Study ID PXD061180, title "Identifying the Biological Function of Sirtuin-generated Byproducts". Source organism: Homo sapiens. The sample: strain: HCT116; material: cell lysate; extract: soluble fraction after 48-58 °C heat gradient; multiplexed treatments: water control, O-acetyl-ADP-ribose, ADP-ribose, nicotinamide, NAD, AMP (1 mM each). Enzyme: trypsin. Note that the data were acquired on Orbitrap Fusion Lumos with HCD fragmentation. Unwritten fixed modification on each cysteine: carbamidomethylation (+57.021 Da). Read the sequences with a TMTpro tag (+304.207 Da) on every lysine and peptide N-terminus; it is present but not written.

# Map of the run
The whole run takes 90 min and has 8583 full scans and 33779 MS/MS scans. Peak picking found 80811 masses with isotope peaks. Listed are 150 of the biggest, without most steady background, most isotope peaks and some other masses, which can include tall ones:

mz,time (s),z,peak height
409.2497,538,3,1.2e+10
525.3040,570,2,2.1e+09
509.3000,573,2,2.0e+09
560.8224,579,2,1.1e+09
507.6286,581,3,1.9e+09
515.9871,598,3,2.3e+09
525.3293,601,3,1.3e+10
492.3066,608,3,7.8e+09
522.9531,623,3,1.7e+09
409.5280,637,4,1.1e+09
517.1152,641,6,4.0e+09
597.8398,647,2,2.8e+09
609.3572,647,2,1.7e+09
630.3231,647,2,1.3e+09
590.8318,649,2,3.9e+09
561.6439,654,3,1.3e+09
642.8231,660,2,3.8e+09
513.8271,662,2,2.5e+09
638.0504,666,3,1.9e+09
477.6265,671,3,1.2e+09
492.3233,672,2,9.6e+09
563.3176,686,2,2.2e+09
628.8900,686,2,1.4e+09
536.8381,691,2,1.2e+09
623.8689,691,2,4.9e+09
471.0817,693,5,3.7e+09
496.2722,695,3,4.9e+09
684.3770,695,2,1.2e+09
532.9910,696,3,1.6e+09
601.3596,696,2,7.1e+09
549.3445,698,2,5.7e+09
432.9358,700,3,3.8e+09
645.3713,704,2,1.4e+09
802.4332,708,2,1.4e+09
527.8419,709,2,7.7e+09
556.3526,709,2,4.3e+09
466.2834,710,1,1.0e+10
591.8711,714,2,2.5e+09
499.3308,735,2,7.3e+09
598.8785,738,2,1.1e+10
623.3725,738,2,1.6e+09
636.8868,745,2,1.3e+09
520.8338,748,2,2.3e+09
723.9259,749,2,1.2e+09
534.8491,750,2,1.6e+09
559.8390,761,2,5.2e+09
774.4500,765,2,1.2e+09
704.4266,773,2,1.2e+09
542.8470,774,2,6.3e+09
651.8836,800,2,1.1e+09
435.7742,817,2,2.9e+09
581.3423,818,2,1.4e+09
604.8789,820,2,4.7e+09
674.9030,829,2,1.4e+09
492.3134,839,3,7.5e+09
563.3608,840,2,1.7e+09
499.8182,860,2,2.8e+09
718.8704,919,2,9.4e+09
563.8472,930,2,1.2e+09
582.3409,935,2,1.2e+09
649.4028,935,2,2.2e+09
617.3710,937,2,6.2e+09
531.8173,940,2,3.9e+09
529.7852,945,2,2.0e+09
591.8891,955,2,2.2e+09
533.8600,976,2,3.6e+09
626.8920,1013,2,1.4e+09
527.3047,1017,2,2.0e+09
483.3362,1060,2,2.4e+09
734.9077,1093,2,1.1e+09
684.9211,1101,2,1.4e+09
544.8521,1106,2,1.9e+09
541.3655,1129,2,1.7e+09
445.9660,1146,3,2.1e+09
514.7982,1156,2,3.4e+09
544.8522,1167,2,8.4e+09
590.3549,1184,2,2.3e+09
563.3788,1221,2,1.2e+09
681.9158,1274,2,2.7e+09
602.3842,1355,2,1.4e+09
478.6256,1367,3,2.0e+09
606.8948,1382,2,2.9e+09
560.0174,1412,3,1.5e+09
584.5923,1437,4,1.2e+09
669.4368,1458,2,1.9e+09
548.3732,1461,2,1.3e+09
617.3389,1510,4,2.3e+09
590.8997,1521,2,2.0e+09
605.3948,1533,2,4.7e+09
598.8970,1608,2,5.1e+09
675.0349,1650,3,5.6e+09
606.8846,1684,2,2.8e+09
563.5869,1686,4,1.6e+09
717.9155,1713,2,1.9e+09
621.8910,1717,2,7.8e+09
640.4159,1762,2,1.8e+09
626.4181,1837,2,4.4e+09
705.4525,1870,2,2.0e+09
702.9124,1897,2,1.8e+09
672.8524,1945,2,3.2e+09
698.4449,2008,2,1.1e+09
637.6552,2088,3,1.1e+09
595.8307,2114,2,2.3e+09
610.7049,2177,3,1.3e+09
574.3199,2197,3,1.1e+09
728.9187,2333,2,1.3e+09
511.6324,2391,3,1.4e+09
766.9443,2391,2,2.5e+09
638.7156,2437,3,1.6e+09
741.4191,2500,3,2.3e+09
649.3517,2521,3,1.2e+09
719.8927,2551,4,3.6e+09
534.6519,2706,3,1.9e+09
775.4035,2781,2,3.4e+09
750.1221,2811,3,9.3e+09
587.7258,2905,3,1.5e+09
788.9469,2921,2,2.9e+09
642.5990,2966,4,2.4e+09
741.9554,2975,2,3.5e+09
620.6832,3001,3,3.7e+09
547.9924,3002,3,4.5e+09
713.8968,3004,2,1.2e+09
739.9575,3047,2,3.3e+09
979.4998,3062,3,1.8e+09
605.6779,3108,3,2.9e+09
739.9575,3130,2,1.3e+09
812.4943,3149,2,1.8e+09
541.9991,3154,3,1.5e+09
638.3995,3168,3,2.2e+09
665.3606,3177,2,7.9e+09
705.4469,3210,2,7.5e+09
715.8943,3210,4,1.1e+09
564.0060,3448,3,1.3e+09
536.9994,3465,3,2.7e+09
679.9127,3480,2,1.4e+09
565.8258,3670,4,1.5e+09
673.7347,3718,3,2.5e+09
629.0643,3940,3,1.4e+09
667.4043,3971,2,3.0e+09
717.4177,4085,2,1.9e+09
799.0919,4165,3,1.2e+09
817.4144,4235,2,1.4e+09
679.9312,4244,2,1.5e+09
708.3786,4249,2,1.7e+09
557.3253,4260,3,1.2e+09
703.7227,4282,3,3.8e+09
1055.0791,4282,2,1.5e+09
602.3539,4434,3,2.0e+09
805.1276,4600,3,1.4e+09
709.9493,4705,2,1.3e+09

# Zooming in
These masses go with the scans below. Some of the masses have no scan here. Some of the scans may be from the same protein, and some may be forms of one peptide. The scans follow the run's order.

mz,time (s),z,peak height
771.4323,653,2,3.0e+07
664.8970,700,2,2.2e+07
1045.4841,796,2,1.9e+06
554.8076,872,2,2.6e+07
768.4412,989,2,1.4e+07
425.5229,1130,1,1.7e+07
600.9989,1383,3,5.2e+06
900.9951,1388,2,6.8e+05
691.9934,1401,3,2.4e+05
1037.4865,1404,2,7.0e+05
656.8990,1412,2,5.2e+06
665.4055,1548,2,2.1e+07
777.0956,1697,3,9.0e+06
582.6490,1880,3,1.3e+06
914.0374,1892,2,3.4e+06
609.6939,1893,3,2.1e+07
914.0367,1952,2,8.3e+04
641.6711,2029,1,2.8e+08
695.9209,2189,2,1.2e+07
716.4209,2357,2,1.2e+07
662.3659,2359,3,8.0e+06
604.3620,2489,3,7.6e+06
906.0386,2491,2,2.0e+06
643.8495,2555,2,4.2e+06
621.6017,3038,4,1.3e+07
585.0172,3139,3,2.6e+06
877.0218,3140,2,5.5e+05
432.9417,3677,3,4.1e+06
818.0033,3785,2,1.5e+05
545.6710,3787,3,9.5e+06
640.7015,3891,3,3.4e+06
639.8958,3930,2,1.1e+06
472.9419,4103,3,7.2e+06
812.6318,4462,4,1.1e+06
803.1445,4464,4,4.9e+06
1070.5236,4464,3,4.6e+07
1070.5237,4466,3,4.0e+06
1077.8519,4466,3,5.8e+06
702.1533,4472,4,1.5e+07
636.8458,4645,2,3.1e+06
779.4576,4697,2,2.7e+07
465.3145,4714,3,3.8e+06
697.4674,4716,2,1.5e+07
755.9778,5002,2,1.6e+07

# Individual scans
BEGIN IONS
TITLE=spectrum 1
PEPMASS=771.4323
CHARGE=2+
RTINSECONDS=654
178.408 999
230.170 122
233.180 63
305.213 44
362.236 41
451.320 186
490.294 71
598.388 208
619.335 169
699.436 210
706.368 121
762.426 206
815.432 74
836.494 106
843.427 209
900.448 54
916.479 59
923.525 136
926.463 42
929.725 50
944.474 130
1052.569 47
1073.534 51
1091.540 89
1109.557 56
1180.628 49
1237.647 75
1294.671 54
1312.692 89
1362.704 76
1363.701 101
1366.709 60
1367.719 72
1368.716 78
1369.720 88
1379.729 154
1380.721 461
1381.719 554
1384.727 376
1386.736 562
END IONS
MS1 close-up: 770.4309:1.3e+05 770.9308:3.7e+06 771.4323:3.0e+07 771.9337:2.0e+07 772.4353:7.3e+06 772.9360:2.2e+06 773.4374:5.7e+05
Interpreted peaks:
451.32  y1
598.39  y2
699.44  y3
836.49  y4
923.53  y5
1052.57  y6
1180.63  y8
362.24  b1
490.29  b3
619.34  b4
706.37  b5
843.43  b6
944.47  b7
1091.54  b8
926.46  b7-H2O
1073.53  b8-H2O
815.43  a6
916.48  a7
762.43  prec-H2O 2+
305.21  whole tag
Candidate: GGAESHTFK
Confidence: 99%
Protein: Cysteine-rich protein 1 (CRIP1, P50238)

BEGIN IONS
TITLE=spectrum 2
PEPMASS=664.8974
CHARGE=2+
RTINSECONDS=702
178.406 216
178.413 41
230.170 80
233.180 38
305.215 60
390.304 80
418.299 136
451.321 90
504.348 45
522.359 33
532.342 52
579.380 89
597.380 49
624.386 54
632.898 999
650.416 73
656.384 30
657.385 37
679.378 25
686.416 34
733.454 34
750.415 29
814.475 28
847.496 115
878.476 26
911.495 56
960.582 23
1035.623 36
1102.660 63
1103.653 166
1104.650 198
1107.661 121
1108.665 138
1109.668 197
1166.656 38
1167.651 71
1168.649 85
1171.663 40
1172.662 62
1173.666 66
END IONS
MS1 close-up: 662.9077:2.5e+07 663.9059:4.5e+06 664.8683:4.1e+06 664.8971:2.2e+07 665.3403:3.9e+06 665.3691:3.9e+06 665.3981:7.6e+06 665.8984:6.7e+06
Interpreted peaks:
451.32  y1
522.36  y2
579.38  y3
650.42  y4
911.50  y6
418.30  b1
532.34  b2
679.38  b3
750.42  b4
878.48  b6
733.45  y5-CH4SO
847.50  y6-CH4SO
686.42  b4-CH4SO
814.48  b6-CH4SO
390.30  a1
504.35  a2
632.90  prec-CH4SO 2+
656.38  prec-NH3 2+
305.22  whole tag
Candidate: INM[+15.9949]AGAK
Confidence: 85%
Runners-up: LNM[+15.9949]AGAK [10%]
These differ only by I and L, which have the same mass.
Protein: G2/mitotic-specific cyclin-B1 (CCNB1, P14635) (or a close relative)

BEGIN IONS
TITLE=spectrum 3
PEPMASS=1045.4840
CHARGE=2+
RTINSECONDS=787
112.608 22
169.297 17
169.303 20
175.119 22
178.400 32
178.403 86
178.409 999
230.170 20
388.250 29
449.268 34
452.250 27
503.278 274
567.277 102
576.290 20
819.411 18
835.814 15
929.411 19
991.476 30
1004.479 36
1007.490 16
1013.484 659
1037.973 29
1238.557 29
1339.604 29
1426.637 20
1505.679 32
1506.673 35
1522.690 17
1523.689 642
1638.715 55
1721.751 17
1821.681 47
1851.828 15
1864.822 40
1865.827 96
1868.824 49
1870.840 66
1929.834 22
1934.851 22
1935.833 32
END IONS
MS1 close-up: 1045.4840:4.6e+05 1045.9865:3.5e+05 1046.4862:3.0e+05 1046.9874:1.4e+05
Interpreted peaks:
175.12  y1
576.29  y4
819.41  y7
1007.49  y9
1238.56  y11
1339.60  y12
1426.64  y13
1523.69  y14
1638.72  y15
452.25  b1
567.28  b2
1505.68  y14-H2O
1506.67  y14-NH3
503.28  b2-CH4SO
1013.48  prec-CH4SO 2+
Candidate: M[+15.9949]DPSTCASTGSVQWSR
Confidence: 99%
Protein: Disintegrin and metalloproteinase domain-containing protein 10 (ADAM10, O14672)

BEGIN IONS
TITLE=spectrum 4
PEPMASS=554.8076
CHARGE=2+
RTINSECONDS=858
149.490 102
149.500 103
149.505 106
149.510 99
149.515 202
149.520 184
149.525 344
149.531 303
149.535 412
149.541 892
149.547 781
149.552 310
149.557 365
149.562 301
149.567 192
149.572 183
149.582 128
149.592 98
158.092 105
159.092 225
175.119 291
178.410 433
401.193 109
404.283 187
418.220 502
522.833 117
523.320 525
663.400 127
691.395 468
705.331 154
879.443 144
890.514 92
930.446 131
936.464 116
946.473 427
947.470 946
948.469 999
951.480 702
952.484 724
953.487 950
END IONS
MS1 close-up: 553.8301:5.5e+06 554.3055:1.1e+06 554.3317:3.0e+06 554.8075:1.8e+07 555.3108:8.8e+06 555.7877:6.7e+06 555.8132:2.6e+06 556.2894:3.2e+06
Interpreted peaks:
175.12  y1
418.22  y3
705.33  y6
404.28  b1
691.40  b4
158.09  y1-NH3
401.19  y3-NH3
663.40  a4
159.09  W immonium
Candidate: VTGEWGR
Confidence: 80%
Protein: Peroxiredoxin-5, mitochondrial (PRDX5, P30044), if the peptide is right

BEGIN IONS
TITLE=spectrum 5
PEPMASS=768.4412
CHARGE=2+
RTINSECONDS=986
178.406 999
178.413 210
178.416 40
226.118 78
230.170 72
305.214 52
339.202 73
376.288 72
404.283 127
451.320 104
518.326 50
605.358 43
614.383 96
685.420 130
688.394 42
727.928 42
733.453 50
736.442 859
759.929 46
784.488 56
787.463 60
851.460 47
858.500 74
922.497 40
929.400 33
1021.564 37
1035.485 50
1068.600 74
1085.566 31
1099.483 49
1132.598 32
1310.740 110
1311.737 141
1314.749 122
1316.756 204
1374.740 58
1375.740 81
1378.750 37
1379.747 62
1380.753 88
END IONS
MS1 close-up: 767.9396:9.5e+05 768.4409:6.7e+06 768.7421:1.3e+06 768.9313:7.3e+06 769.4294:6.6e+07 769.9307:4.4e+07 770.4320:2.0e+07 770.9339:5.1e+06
Interpreted peaks:
451.32  y1
614.38  y2
685.42  y3
784.49  y4
1132.60  y7
404.28  b1
518.33  b2
605.36  b3
851.46  b5
922.50  b6
1085.57  b7
1068.60  y7-CH4SO
688.39  b4-CH4SO
787.46  b5-CH4SO
858.50  b6-CH4SO
1021.56  b7-CH4SO
376.29  a1
736.44  prec-CH4SO 2+
759.93  prec-NH3 2+
305.21  whole tag
Candidate: VNSM[+15.9949]VAYK
Confidence: 99%
Protein: Mitotic spindle assembly checkpoint protein MAD2A (MAD2L1, Q13257)

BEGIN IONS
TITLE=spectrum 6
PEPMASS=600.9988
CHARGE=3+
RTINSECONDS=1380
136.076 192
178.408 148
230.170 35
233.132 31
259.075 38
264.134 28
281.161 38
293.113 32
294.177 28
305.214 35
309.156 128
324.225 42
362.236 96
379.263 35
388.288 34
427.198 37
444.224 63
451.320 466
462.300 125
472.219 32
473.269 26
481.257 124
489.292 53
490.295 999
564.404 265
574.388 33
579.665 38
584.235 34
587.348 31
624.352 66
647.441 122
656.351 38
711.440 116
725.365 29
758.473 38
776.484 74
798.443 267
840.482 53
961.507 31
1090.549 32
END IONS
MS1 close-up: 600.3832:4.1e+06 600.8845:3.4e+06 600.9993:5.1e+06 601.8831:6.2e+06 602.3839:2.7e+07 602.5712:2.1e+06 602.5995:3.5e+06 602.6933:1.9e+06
Interpreted peaks:
451.32  y1
564.40  y2
711.44  y3
840.48  y4
656.35  y8 2+
362.24  b1
490.30  b2
587.35  b3
798.44  b5
961.51  b6
1090.55  b7
647.44  y3-CH4SO
776.48  y4-CH4SO
624.35  y8-CH4SO 2+
473.27  b2-NH3
462.30  a2
579.67  prec-CH4SO 3+
293.11  int(YE)
309.16  int(PPN)
472.22  int(PPNY)
136.08  Y immonium
305.21  whole tag
Candidate: GQPPNYEM[+15.9949]LK
Confidence: 99%
Protein: Interferon-induced transmembrane protein 2 (IFITM2, Q01629) (or a close relative)

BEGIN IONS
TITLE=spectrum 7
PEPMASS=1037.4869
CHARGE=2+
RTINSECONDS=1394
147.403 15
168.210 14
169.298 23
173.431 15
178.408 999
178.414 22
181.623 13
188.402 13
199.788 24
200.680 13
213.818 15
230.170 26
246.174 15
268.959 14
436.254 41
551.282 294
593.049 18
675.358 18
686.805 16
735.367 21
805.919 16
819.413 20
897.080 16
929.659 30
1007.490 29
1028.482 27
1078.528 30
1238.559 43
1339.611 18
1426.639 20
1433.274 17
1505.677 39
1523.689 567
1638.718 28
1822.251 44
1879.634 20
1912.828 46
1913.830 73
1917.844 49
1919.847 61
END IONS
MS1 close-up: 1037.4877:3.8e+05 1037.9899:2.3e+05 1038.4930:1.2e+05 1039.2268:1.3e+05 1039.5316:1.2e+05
Relative to scan 3, this peptide measures about 15.99 Da lighter. The peaks in common include that scan's y7, y9, y11, y12, y13, y14 and y15. Moved by the same mass: that scan's b1 to 436.25, b2 to 551.28.
Interpreted peaks:
675.36  y5
819.41  y7
1007.49  y9
1078.53  y10
1238.56  y11
1339.61  y12
1426.64  y13
1523.69  y14
1638.72  y15
436.25  b1
551.28  b2
735.37  b4
1505.68  y14-H2O
1028.48  prec-H2O 2+
Candidate: MDPSTCASTGSVQWSR
Confidence: 99%
Protein: Disintegrin and metalloproteinase domain-containing protein 10 (ADAM10, O14672)

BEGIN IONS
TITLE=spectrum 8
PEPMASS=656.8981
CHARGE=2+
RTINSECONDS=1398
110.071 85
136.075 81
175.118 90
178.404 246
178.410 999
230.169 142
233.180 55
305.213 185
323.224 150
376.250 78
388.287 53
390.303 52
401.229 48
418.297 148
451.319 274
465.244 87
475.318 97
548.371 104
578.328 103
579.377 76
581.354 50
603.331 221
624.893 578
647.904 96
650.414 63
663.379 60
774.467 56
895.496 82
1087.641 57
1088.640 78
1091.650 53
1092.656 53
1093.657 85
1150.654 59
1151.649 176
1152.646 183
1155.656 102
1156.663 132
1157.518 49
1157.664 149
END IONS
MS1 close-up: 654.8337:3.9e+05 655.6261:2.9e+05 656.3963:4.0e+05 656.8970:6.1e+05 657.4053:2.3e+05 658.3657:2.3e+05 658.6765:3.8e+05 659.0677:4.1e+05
Against scan 2, this peptide measures about 16.00 Da lighter. Shared peaks include scan 2's b1, y1, y3 and y4. Shifted by that mass: scan 2's b3 to 663.38, y6 to 895.50.
Interpreted peaks:
451.32  y1
579.38  y3
650.41  y4
895.50  y6
418.30  b1
663.38  b3
390.30  a1
305.21  whole tag
Candidate: INMAGAK
Confidence: 80%
Runners-up: LNMAGAK [10%]
These differ only by I and L, which have the same mass.
Protein: G2/mitotic-specific cyclin-B1 (CCNB1, P14635) (or a close relative)

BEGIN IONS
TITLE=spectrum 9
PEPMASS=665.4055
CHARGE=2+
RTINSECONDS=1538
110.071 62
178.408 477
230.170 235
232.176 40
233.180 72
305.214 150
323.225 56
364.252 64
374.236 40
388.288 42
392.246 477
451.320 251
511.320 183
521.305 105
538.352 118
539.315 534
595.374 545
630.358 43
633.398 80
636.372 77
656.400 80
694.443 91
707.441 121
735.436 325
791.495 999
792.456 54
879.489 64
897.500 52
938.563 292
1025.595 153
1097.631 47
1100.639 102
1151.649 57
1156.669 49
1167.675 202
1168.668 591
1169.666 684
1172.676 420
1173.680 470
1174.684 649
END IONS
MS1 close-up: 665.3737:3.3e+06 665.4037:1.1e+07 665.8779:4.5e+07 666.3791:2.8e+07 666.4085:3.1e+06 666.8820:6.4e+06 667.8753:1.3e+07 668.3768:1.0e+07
Interpreted peaks:
451.32  y1
538.35  y2
595.37  y3
694.44  y4
791.50  y5
938.56  y6
392.25  b1
539.32  b2
636.37  b3
735.44  b4
792.46  b5
879.49  b6
521.31  b2-H2O
364.25  a1
511.32  a2
707.44  a4
656.40  prec-H2O 2+
305.21  whole tag
Candidate: SFPVGSK
Confidence: 99%
Protein: Protein LYRIC (MTDH, Q86UE4)

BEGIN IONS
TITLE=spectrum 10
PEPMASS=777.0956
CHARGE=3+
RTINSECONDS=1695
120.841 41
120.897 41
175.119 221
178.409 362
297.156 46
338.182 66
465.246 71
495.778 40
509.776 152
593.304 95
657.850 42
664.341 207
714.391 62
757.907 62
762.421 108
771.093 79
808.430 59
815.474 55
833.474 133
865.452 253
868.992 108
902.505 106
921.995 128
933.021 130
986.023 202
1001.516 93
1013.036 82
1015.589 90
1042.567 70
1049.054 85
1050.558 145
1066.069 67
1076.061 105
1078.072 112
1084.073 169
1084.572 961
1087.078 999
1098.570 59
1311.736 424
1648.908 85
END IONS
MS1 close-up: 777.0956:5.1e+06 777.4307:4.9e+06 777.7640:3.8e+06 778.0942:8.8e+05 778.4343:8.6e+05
Interpreted peaks:
175.12  y1
815.47  y7
902.51  y8
1015.59  y9
1311.74  y12
833.47  y15 2+
868.99  y16 2+
933.02  y17 2+
465.25  b1
593.30  b2
664.34  b3
509.78  b6 2+
657.85  b9 2+
714.39  b10 2+
757.91  b11 2+
808.43  b12 2+
865.45  b13 2+
922.00  b14 2+
986.02  b15 2+
1042.57  b16 2+
1648.91  y15-NH3
1001.52  b6-NH3
1098.57  b7-NH3
771.09  prec-H2O 3+
297.16  int(QAP)
Candidate: CQAPTRPQALSTNLQLAR
Confidence: 99%
Protein: Tripartite motif-containing protein 72 (TRIM72, Q6ZMU5)

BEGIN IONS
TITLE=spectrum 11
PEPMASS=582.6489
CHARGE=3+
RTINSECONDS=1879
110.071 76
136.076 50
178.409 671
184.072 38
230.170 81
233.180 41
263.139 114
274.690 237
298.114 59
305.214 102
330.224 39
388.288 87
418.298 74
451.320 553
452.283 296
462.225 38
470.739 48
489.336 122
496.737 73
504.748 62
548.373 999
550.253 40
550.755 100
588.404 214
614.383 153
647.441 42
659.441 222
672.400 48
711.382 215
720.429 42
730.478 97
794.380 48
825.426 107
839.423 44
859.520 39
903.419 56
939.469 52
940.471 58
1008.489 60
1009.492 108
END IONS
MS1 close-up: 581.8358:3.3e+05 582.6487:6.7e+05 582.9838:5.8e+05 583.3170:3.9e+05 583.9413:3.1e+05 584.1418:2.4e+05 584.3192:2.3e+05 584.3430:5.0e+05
Interpreted peaks:
451.32  y1
548.37  y2
274.69  y2 2+
647.44  y3
452.28  b1
711.38  b3
825.43  b4
939.47  b5
305.21  whole tag
940.47  b5 isotope
Candidate: FMQNNCVPK
Confidence: 99%
Protein: G2/mitotic-specific cyclin-B1 (CCNB1, P14635)

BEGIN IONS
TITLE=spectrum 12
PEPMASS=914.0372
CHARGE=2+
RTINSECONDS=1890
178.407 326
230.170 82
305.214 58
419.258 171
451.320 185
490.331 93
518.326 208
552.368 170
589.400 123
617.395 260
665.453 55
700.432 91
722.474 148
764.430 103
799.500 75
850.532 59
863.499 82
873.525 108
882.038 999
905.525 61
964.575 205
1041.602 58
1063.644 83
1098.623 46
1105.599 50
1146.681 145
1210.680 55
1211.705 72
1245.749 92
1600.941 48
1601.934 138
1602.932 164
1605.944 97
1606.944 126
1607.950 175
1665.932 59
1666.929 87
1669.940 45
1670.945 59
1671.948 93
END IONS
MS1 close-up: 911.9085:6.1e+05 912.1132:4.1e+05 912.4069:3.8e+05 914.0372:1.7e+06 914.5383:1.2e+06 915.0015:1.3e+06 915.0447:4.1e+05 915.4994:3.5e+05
Interpreted peaks:
451.32  y1
552.37  y2
665.45  y3
722.47  y4
850.53  y5
964.58  y6
1063.64  y7
1210.68  y8
419.26  b1
518.33  b2
617.40  b3
764.43  b4
863.50  b5
1105.60  b7
1146.68  y8-CH4SO
1245.75  y9-CH4SO
700.43  b4-CH4SO
799.50  b5-CH4SO
1041.60  b7-CH4SO
1098.62  b8-CH4SO
1211.71  b9-CH4SO
490.33  a2
589.40  a3
882.04  prec-CH4SO 2+
905.53  prec-NH3 2+
305.21  whole tag
Candidate: NVVM[+15.9949]VNQGLTK
Confidence: 99%
Protein: G2/mitotic-specific cyclin-B1 (CCNB1, P14635)

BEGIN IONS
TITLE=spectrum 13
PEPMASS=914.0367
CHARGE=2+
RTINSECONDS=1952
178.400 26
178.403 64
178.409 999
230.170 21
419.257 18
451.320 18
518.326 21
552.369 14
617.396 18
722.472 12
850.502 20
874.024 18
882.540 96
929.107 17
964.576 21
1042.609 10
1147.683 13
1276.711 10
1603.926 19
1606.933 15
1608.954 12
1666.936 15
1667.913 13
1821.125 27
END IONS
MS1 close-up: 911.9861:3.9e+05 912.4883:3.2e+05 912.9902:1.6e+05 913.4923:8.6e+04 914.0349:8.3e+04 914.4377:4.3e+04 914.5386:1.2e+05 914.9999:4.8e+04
The same precursor as scan 12. The peaks in common include that scan's b1, b2, b3, y1, y2, y4 and y6.
Interpreted peaks:
451.32  y1
552.37  y2
722.47  y4
964.58  y6
419.26  b1
518.33  b2
617.40  b3
Candidate: NVVM[+15.9949]VNQGLTK
Confidence: 90%
Protein: G2/mitotic-specific cyclin-B1 (CCNB1, P14635)

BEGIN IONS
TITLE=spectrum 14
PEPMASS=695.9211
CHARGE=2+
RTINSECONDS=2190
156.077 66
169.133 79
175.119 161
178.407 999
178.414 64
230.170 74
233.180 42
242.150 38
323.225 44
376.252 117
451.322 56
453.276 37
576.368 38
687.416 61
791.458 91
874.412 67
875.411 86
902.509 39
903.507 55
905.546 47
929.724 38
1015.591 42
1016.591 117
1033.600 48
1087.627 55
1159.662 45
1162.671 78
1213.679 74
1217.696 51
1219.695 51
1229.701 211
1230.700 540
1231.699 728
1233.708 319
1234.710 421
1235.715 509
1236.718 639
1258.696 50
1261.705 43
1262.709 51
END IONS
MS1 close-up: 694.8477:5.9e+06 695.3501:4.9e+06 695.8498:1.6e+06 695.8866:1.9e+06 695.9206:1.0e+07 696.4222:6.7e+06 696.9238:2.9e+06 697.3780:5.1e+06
Compared with scan 10, the neutral mass is about 938.44 Da lighter. The peaks in common include that scan's y1, y8 and y9.
Interpreted peaks:
175.12  y1
902.51  y8
1015.59  y9
376.25  b1
576.37  b3
791.46  b5
Candidate: ALSTNLQLAR
Confidence: 80%
Protein: Tripartite motif-containing protein 72 (TRIM72, Q6ZMU5), if the peptide is right

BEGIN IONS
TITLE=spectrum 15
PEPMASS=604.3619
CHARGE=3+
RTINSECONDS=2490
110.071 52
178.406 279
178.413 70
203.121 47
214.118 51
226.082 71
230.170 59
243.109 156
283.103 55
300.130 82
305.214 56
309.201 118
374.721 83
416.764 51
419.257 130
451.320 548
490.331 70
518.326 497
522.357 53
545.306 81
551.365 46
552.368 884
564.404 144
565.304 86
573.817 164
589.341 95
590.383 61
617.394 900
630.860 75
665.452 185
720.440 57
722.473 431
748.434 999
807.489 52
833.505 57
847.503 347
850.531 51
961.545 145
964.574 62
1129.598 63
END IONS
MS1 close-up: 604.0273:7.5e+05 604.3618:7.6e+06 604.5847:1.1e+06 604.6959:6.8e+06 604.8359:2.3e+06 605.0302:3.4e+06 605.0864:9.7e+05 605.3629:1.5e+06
Compared with scan 13, this peptide measures about 15.99 Da lighter. Shared peaks include that scan's b1, b2, b3, y1, y2, y4 and y6.
Interpreted peaks:
451.32  y1
552.37  y2
665.45  y3
722.47  y4
850.53  y5
964.57  y6
419.26  b1
518.33  b2
617.39  b3
748.43  b4
847.50  b5
961.55  b6
833.51  y5-NH3
416.76  y5-H2O 2+
1129.60  b8-NH3
490.33  a2
720.44  a4
214.12  int(VN)
243.11  int(NQ)
300.13  int(NQG)
305.21  whole tag
Candidate: NVVMVNQGLTK
Confidence: 99%
Protein: G2/mitotic-specific cyclin-B1 (CCNB1, P14635)

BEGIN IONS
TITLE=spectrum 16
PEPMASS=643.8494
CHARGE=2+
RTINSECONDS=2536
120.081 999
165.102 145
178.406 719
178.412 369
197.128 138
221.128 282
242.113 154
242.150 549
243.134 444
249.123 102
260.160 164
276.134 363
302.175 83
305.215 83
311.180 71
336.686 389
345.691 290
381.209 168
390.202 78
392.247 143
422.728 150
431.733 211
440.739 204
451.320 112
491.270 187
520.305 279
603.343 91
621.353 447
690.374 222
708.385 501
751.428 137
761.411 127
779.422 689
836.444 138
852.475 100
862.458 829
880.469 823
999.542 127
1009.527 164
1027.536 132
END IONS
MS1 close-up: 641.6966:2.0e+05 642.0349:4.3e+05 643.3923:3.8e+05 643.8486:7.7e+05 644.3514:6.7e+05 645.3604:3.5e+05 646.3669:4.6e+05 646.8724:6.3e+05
Interpreted peaks:
260.16  y2
392.25  b1
520.31  b2
621.35  b3
708.39  b4
779.42  b5
880.47  b6
1027.54  b7
242.15  y2-H2O
243.13  y2-NH3
390.20  y3-NH3
603.34  b3-H2O
690.37  b4-H2O
761.41  b5-H2O
862.46  b6-H2O
1009.53  b7-H2O
751.43  a5
852.48  a6
999.54  a7
221.13  int(TF-CO)
249.12  int(TF)
276.13  int(FQ)
120.08  F immonium
305.22  whole tag
Candidate: SQTSATFQL
Confidence: 99%
Protein: NEDD8-activating enzyme E1 regulatory subunit (NAE1, Q13564)

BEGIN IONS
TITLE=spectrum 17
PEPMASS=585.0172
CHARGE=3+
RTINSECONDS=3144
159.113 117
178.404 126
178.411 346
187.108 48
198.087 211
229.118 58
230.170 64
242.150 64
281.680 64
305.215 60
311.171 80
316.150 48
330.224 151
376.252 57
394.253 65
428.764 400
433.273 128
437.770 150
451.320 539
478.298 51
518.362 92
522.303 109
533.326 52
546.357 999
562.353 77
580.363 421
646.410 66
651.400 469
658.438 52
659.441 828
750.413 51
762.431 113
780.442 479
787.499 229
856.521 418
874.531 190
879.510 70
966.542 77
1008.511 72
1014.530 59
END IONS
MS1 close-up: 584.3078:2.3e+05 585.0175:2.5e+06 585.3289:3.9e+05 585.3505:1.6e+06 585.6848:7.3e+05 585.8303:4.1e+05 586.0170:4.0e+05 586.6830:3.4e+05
Interpreted peaks:
451.32  y1
580.36  y2
651.40  y3
780.44  y4
879.51  y5
966.54  y6
376.25  b1
433.27  b2
546.36  b3
659.44  b4
787.50  b5
874.53  b6
562.35  y2-H2O
281.68  y2-H2O 2+
762.43  y4-H2O
856.52  b6-H2O
518.36  a3
159.11  int(SV-CO)
187.11  int(SV)
229.12  int(VE)
242.15  int(LQ)
316.15  int(SVE)
305.22  whole tag
Candidate: AGLLQSVEAEK
Confidence: 99%
Protein: Calcium-binding and coiled-coil domain-containing protein 1 (CALCOCO1, Q9P1Z2)

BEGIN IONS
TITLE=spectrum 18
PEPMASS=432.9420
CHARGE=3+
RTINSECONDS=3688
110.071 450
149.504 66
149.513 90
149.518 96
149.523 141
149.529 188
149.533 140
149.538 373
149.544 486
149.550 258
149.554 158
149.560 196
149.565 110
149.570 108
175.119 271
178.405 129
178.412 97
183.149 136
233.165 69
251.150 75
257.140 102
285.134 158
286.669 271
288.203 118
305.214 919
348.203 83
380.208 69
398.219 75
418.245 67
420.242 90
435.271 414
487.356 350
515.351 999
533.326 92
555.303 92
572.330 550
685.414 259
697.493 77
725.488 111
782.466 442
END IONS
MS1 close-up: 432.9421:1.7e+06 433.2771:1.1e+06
Interpreted peaks:
175.12  y1
288.20  y2
435.27  y3
572.33  y4
286.67  y4 2+
685.41  y5
782.47  y6
515.35  b2
725.49  b4
418.25  y3-NH3
555.30  y4-NH3
487.36  a2
697.49  a4
251.15  int(LH)
257.14  int(HF-CO)
285.13  int(HF)
348.20  int(PLH)
398.22  int(LHF)
110.07  H immonium
305.21  whole tag
Candidate: PLPLHFLR
Confidence: 99%
Protein: G2/mitotic-specific cyclin-B1 (CCNB1, P14635) (or a close relative)

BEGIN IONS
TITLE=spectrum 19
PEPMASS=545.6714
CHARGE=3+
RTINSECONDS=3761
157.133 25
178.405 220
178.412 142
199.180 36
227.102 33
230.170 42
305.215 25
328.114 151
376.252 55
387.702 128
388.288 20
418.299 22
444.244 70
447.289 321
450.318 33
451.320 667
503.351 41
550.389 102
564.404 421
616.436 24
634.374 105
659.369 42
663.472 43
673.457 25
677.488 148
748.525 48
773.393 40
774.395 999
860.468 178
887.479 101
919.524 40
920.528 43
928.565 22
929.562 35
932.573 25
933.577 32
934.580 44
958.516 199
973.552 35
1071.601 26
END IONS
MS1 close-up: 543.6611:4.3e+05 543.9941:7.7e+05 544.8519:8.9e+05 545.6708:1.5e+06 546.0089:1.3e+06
Interpreted peaks:
451.32  y1
564.40  y2
677.49  y3
748.53  y4
376.25  b1
447.29  b2
659.37  b4
774.40  b5
887.48  b6
958.52  b7
1071.60  b8
328.11  int(PDD)
305.22  whole tag
Candidate: AAPDDLALLK
Confidence: 99%
Protein: Protein LYRIC (MTDH, Q86UE4)

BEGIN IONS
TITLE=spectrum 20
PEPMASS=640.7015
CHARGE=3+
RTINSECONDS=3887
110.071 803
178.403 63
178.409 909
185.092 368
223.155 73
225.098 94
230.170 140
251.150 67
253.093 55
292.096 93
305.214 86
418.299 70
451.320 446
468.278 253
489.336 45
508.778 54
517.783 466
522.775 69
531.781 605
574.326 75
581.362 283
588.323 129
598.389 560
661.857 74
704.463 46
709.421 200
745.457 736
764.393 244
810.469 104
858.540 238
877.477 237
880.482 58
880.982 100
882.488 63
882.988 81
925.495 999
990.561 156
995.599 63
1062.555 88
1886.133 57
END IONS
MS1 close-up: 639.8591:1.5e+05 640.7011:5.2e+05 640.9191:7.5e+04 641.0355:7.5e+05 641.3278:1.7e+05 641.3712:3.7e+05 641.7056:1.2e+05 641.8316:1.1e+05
Interpreted peaks:
451.32  y1
598.39  y2
745.46  y3
858.54  y4
995.60  y5
468.28  b1
581.36  b2
709.42  b3
810.47  b4
925.50  b5
1062.56  b6
531.78  b6 2+
588.32  b7 2+
661.86  b8 2+
522.78  b6-H2O 2+
223.16  int(HL-CO)
225.10  int(DH-CO)
251.15  int(HL)
253.09  int(DH)
110.07  H immonium
305.21  whole tag
Candidate: YIQTDHLFFK
Confidence: 99%
Protein: Disintegrin and metalloproteinase domain-containing protein 10 (ADAM10, O14672)

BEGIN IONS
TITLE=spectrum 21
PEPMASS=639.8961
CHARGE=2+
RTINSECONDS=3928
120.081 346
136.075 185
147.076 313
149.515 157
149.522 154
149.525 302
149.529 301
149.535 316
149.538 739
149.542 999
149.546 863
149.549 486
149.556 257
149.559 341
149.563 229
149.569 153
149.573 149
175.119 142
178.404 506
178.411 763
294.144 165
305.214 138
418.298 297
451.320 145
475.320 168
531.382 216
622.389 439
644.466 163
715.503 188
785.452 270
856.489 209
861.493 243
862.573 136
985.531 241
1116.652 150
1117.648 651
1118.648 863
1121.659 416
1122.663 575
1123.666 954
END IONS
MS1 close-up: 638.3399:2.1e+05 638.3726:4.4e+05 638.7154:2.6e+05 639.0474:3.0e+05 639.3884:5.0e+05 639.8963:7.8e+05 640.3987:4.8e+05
Interpreted peaks:
175.12  y1
861.49  y7
418.30  b1
531.38  b2
644.47  b3
715.50  b4
862.57  b5
120.08  F immonium
305.21  whole tag
Candidate: LLIAFQNR
Confidence: 90%
Protein: E3 SUMO-protein ligase CBX4 (CBX4, O00257)

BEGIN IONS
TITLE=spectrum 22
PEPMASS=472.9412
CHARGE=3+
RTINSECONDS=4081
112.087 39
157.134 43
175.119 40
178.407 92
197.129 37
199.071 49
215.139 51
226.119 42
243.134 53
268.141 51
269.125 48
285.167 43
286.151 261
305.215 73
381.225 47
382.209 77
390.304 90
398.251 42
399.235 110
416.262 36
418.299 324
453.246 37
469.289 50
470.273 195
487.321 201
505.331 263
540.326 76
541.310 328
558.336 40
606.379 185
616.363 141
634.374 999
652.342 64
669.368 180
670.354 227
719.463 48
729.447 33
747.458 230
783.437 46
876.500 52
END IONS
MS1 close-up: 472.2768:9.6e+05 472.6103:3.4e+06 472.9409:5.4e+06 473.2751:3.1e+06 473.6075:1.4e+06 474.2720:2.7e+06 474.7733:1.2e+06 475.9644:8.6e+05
Interpreted peaks: nothing assigned
Candidate: not identified

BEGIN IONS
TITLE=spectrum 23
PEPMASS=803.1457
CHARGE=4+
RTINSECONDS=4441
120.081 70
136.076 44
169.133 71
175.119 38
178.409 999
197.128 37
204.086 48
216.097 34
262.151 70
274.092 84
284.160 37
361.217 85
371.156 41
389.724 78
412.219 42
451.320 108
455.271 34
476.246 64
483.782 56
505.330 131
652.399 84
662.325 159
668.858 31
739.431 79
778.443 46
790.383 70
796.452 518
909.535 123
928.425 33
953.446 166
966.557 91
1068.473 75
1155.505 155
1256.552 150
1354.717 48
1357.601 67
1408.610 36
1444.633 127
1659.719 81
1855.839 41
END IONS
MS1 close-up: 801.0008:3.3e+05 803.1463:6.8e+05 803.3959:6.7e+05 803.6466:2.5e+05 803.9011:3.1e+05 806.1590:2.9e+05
Interpreted peaks:
175.12  y1
262.15  y2
361.22  y3
476.25  y4
662.33  y5
790.38  y6
953.45  y7
1068.47  y8
1155.51  y9
1256.55  y10
1357.60  y11
1444.63  y12
1659.72  y14
1855.84  y16
928.43  y16 2+
505.33  b2
652.40  b3
739.43  b4
796.45  b5
909.54  b6
966.56  b7
1354.72  b11
778.44  b5-H2O
169.13  int(PV-CO)
197.13  int(PV)
216.10  int(SQ)
284.16  int(PVS)
412.22  int(PVSQ)
120.08  F immonium
136.08  Y immonium
Candidate: SIFSGIGSTAEPVSQSTTSDYQWDVSR
Confidence: 99%
Protein: Protein LYRIC (MTDH, Q86UE4)

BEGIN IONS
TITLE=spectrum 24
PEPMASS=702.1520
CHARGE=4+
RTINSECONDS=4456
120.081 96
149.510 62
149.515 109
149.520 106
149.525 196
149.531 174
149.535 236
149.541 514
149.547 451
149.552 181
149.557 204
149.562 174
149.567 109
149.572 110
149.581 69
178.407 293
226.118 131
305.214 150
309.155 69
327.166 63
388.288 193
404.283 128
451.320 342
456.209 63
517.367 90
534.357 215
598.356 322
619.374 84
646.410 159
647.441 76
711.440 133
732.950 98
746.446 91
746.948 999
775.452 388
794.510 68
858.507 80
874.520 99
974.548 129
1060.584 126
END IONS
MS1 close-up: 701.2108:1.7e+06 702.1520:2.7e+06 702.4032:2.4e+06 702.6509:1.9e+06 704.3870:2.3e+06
Interpreted peaks:
451.32  y1
598.36  y2
711.44  y3
858.51  y4
404.28  b1
517.37  b2
646.41  b3
775.45  b4
874.52  b5
1060.58  b7
746.95  b8 2+
974.55  b12 2+
534.36  y2-CH4SO
647.44  y3-CH4SO
794.51  y4-CH4SO
226.12  int(PQ)
309.16  int(PQT-H2O)
327.17  int(PQT)
456.21  int(PQTE)
619.37  int(ADK)
120.08  F immonium
305.21  whole tag
Candidate: VLEEVADKPQTEFLM[+15.9949]K
Confidence: 99%
Protein: Tripartite motif-containing protein 72 (TRIM72, Q6ZMU5)

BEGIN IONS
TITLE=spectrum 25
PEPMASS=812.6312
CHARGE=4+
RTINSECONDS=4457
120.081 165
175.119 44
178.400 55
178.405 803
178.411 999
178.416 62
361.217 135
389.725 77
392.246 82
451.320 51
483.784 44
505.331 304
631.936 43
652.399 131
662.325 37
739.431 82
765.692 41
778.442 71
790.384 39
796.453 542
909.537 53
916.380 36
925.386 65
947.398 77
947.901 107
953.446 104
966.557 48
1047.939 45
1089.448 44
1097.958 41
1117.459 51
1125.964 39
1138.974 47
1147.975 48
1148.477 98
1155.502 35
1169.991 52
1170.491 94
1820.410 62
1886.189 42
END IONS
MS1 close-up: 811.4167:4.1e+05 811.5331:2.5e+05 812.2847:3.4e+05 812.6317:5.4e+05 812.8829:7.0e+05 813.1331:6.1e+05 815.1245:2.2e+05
Against scan 23, the neutral mass is about 37.94 Da heavier. The peaks in common include scan 23's b6, b7, y1, y3, y5, y6, y7 and y9.
Interpreted peaks:
175.12  y1
361.22  y3
662.33  y5
790.38  y6
953.45  y7
1155.50  y9
1097.96  y19 2+
1169.99  y21 2+
392.25  b1
505.33  b2
652.40  b3
739.43  b4
796.45  b5
909.54  b6
966.56  b7
1089.45  y19-NH3 2+
778.44  b5-H2O
120.08  F immonium
1170.49  y21 2+ isotope
Candidate: SIFSGIGSTAEPVSQSTTSDYQWDVSR plus a calcium ion in place of two protons (+37.947 Da), site not determined
Confidence: 90%
Protein: Protein LYRIC (MTDH, Q86UE4)

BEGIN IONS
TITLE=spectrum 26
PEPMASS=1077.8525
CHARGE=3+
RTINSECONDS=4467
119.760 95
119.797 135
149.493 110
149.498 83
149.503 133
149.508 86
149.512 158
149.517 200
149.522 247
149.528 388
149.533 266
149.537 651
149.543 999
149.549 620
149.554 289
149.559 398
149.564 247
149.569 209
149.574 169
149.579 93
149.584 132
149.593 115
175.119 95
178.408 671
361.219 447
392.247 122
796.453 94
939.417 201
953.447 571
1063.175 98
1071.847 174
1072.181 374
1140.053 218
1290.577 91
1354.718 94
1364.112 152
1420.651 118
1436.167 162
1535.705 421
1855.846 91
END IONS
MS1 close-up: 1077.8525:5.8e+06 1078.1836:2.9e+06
Interpreted peaks:
175.12  y1
361.22  y3
953.45  y7
1855.85  y16
1290.58  y24 2+
1364.11  y25 2+
1420.65  y26 2+
392.25  b1
796.45  b5
1071.85  prec-H2O 3+
1072.18  prec-NH3 3+
Candidate: SIFSGIGSTAEPVSQSTTSDYQWDVSR with a sodium ion in place of a proton (+21.982 Da) (unlocalised)
Confidence: 40%
Protein: Protein LYRIC (MTDH, Q86UE4), if the peptide is right

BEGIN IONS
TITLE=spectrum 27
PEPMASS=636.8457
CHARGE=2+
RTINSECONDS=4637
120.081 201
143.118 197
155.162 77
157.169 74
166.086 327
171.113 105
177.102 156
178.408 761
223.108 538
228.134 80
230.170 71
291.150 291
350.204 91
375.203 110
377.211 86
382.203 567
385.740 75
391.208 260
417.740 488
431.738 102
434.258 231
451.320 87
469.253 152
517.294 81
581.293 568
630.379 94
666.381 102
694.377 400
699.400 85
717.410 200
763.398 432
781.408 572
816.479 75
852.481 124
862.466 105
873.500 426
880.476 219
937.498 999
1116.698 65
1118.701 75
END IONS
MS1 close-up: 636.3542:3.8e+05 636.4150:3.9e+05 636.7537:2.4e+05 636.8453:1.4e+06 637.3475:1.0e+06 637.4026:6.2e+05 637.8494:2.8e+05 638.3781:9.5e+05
Interpreted peaks:
166.09  y1
223.11  y2
434.26  b1
581.29  b2
694.38  b3
781.41  b4
880.48  b5
937.50  b6
375.20  y4-H2O
517.29  b2-CH4SO
630.38  b3-CH4SO
717.41  b4-CH4SO
763.40  b4-H2O
816.48  b5-CH4SO
862.47  b5-H2O
873.50  b6-CH4SO
666.38  a3
852.48  a5
143.12  int(GL-CO)
171.11  int(GL)
228.13  int(GLG)
120.08  F immonium
Candidate: EM[+15.9949]LSVGLGF
Confidence: 99%
Protein: Protein LYRIC (MTDH, Q86UE4)

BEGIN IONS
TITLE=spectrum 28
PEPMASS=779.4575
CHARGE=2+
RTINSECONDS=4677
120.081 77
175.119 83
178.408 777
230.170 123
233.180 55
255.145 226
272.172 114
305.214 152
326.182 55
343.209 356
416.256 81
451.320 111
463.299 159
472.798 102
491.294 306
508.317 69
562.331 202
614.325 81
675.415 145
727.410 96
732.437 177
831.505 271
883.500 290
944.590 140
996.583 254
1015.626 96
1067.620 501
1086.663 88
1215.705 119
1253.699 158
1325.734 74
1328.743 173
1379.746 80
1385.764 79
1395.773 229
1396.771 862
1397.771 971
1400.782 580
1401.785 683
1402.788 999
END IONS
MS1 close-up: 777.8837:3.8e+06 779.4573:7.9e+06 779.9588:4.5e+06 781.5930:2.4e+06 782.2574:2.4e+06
Interpreted peaks:
175.12  y1
272.17  y2
343.21  y3
614.33  y6
727.41  y7
883.50  y9
996.58  y10
1067.62  y11
491.29  b1
562.33  b2
675.42  b3
732.44  b4
831.51  b5
944.59  b6
1015.63  b7
1086.66  b8
1215.71  b9
255.15  y2-NH3
326.18  y3-NH3
463.30  a1
305.21  whole tag
Candidate: WALGVIAAEAPR
Confidence: 99%
Protein: Tripartite motif-containing protein 72 (TRIM72, Q6ZMU5)

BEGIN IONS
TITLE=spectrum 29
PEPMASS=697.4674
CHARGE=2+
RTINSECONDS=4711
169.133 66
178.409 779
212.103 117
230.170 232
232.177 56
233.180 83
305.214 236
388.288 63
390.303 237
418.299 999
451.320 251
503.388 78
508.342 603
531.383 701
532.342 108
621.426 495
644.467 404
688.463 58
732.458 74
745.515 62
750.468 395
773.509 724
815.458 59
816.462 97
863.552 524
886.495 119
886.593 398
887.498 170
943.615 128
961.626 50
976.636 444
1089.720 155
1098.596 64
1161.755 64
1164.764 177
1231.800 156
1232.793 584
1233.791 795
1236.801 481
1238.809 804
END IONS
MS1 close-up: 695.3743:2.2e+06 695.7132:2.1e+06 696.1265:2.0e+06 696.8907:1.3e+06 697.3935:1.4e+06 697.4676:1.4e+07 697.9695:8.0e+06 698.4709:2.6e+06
Interpreted peaks:
451.32  y1
508.34  y2
621.43  y3
750.47  y4
863.55  y5
976.64  y6
418.30  b1
531.38  b2
644.47  b3
773.51  b4
886.59  b5
943.62  b6
732.46  y4-H2O
390.30  a1
503.39  a2
745.52  a4
688.46  prec-H2O 2+
305.21  whole tag
Candidate: LILELGK
Confidence: 99%
Protein: GRIP and coiled-coil domain-containing protein 2 (GCC2, Q8IWJ2)

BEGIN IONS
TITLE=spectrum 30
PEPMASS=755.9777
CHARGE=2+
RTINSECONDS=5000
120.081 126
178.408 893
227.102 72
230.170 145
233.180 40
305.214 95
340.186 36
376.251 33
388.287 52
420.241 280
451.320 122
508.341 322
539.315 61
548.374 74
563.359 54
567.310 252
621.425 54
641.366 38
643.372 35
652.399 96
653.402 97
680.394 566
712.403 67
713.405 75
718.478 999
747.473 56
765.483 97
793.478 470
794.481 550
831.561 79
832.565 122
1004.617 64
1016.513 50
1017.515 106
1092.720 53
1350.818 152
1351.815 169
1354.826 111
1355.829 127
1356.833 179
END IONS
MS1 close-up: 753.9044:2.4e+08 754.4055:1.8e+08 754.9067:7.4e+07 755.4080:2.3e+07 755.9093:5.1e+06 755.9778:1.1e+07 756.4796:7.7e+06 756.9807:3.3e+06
Interpreted peaks:
451.32  y1
508.34  y2
621.43  y3
718.48  y4
831.56  y5
420.24  b1
567.31  b2
680.39  b3
793.48  b4
539.32  a2
652.40  a3
765.48  a4
120.08  F immonium
305.21  whole tag
Candidate: DFLIPIGK
Confidence: 99%
Protein: Pyruvate dehydrogenase E1 component subunit beta, mitochondrial (PDHB, P11177)

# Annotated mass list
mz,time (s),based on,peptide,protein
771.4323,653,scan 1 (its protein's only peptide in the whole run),GGAESHTFK,CRIP1 (rests on one peptide)
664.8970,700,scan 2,INM[+15.9949]AGAK,CCNB1 (or a close relative)
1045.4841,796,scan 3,M[+15.9949]DPSTCASTGSVQWSR,ADAM10
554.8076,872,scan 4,VTGEWGR (uncertain),"PRDX5, if the peptide is right"
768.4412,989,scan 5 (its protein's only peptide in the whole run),VNSM[+15.9949]VAYK,MAD2L1 (rests on one peptide)
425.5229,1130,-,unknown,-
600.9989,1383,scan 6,GQPPNYEM[+15.9949]LK,IFITM2 (or a close relative)
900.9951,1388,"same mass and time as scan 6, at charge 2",GQPPNYEM[+15.9949]LK,IFITM2 (or a close relative)
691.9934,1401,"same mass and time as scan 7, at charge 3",MDPSTCASTGSVQWSR,ADAM10
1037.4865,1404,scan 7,MDPSTCASTGSVQWSR,ADAM10
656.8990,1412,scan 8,INMAGAK (I or L uncertain),CCNB1 (or a close relative)
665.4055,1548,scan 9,SFPVGSK,MTDH
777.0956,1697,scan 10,CQAPTRPQALSTNLQLAR,TRIM72
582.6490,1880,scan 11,FMQNNCVPK,CCNB1
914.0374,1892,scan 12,NVVM[+15.9949]VNQGLTK,CCNB1
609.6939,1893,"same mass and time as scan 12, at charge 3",NVVM[+15.9949]VNQGLTK,CCNB1
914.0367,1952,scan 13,NVVM[+15.9949]VNQGLTK,CCNB1
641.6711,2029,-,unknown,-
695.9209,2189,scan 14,ALSTNLQLAR (uncertain),"TRIM72, if the peptide is right"
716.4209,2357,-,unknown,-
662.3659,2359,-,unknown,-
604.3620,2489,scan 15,NVVMVNQGLTK,CCNB1
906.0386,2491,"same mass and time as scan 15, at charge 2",NVVMVNQGLTK,CCNB1
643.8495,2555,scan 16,SQTSATFQL,NAE1
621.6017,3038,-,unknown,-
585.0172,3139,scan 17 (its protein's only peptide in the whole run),AGLLQSVEAEK,CALCOCO1 (rests on one peptide)
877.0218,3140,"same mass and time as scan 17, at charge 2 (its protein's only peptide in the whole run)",AGLLQSVEAEK,CALCOCO1 (rests on one peptide)
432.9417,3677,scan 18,PLPLHFLR,CCNB1 (or a close relative)
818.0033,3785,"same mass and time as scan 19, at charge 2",AAPDDLALLK,MTDH
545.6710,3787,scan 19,AAPDDLALLK,MTDH
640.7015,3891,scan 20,YIQTDHLFFK,ADAM10
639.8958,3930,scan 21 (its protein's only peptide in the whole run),LLIAFQNR,CBX4 (rests on one peptide)
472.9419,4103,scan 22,unknown,-
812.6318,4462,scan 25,"SIFSGIGSTAEPVSQSTTSDYQWDVSR, carrying a calcium ion in place of two protons (+37.947 Da) at an undetermined site",MTDH
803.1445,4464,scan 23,SIFSGIGSTAEPVSQSTTSDYQWDVSR,MTDH
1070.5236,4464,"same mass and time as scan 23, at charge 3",SIFSGIGSTAEPVSQSTTSDYQWDVSR,MTDH
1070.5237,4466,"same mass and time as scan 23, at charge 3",SIFSGIGSTAEPVSQSTTSDYQWDVSR,MTDH
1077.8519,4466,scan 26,SIFSGIGSTAEPVSQSTTSDYQWDVSR with a sodium ion in place of a proton (+21.982 Da); the site is not settled (only a guess),"MTDH, if the peptide is right"
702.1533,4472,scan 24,VLEEVADKPQTEFLM[+15.9949]K,TRIM72
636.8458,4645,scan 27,EM[+15.9949]LSVGLGF,MTDH
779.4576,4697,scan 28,WALGVIAAEAPR,TRIM72
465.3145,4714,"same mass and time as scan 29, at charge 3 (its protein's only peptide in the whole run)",LILELGK,GCC2 (rests on one peptide)
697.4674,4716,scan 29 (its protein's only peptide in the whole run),LILELGK,GCC2 (rests on one peptide)
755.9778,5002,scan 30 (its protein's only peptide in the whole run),DFLIPIGK,PDHB (rests on one peptide)

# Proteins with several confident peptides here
- Scans 2, 8, 11, 12, 13, 15 and 18: 4 peptides of G2/mitotic-specific cyclin-B1 (CCNB1, P14635). These scans cover residues 19-25, 233-241, 300-307 and 386-396 of its 433 residues. 2 of the peptides could also come from a close relative.
- Scans 3, 7 and 20: 2 peptides of Disintegrin and metalloproteinase domain-containing protein 10 (ADAM10, O14672). These scans cover residues 225-234 and 602-617 of its 748 residues.
- Scans 9, 19, 23, 25 and 27: 4 peptides of Protein LYRIC (MTDH, Q86UE4). These scans cover residues 23-31, 98-107, 239-245 and 344-370 of its 582 residues. Scan 26 may belong here too.
- Scans 10, 24 and 28: 3 peptides of Tripartite motif-containing protein 72 (TRIM72, Q6ZMU5). These scans cover residues 56-73, 225-240 and 357-368 of its 477 residues. Scan 14 may belong here too.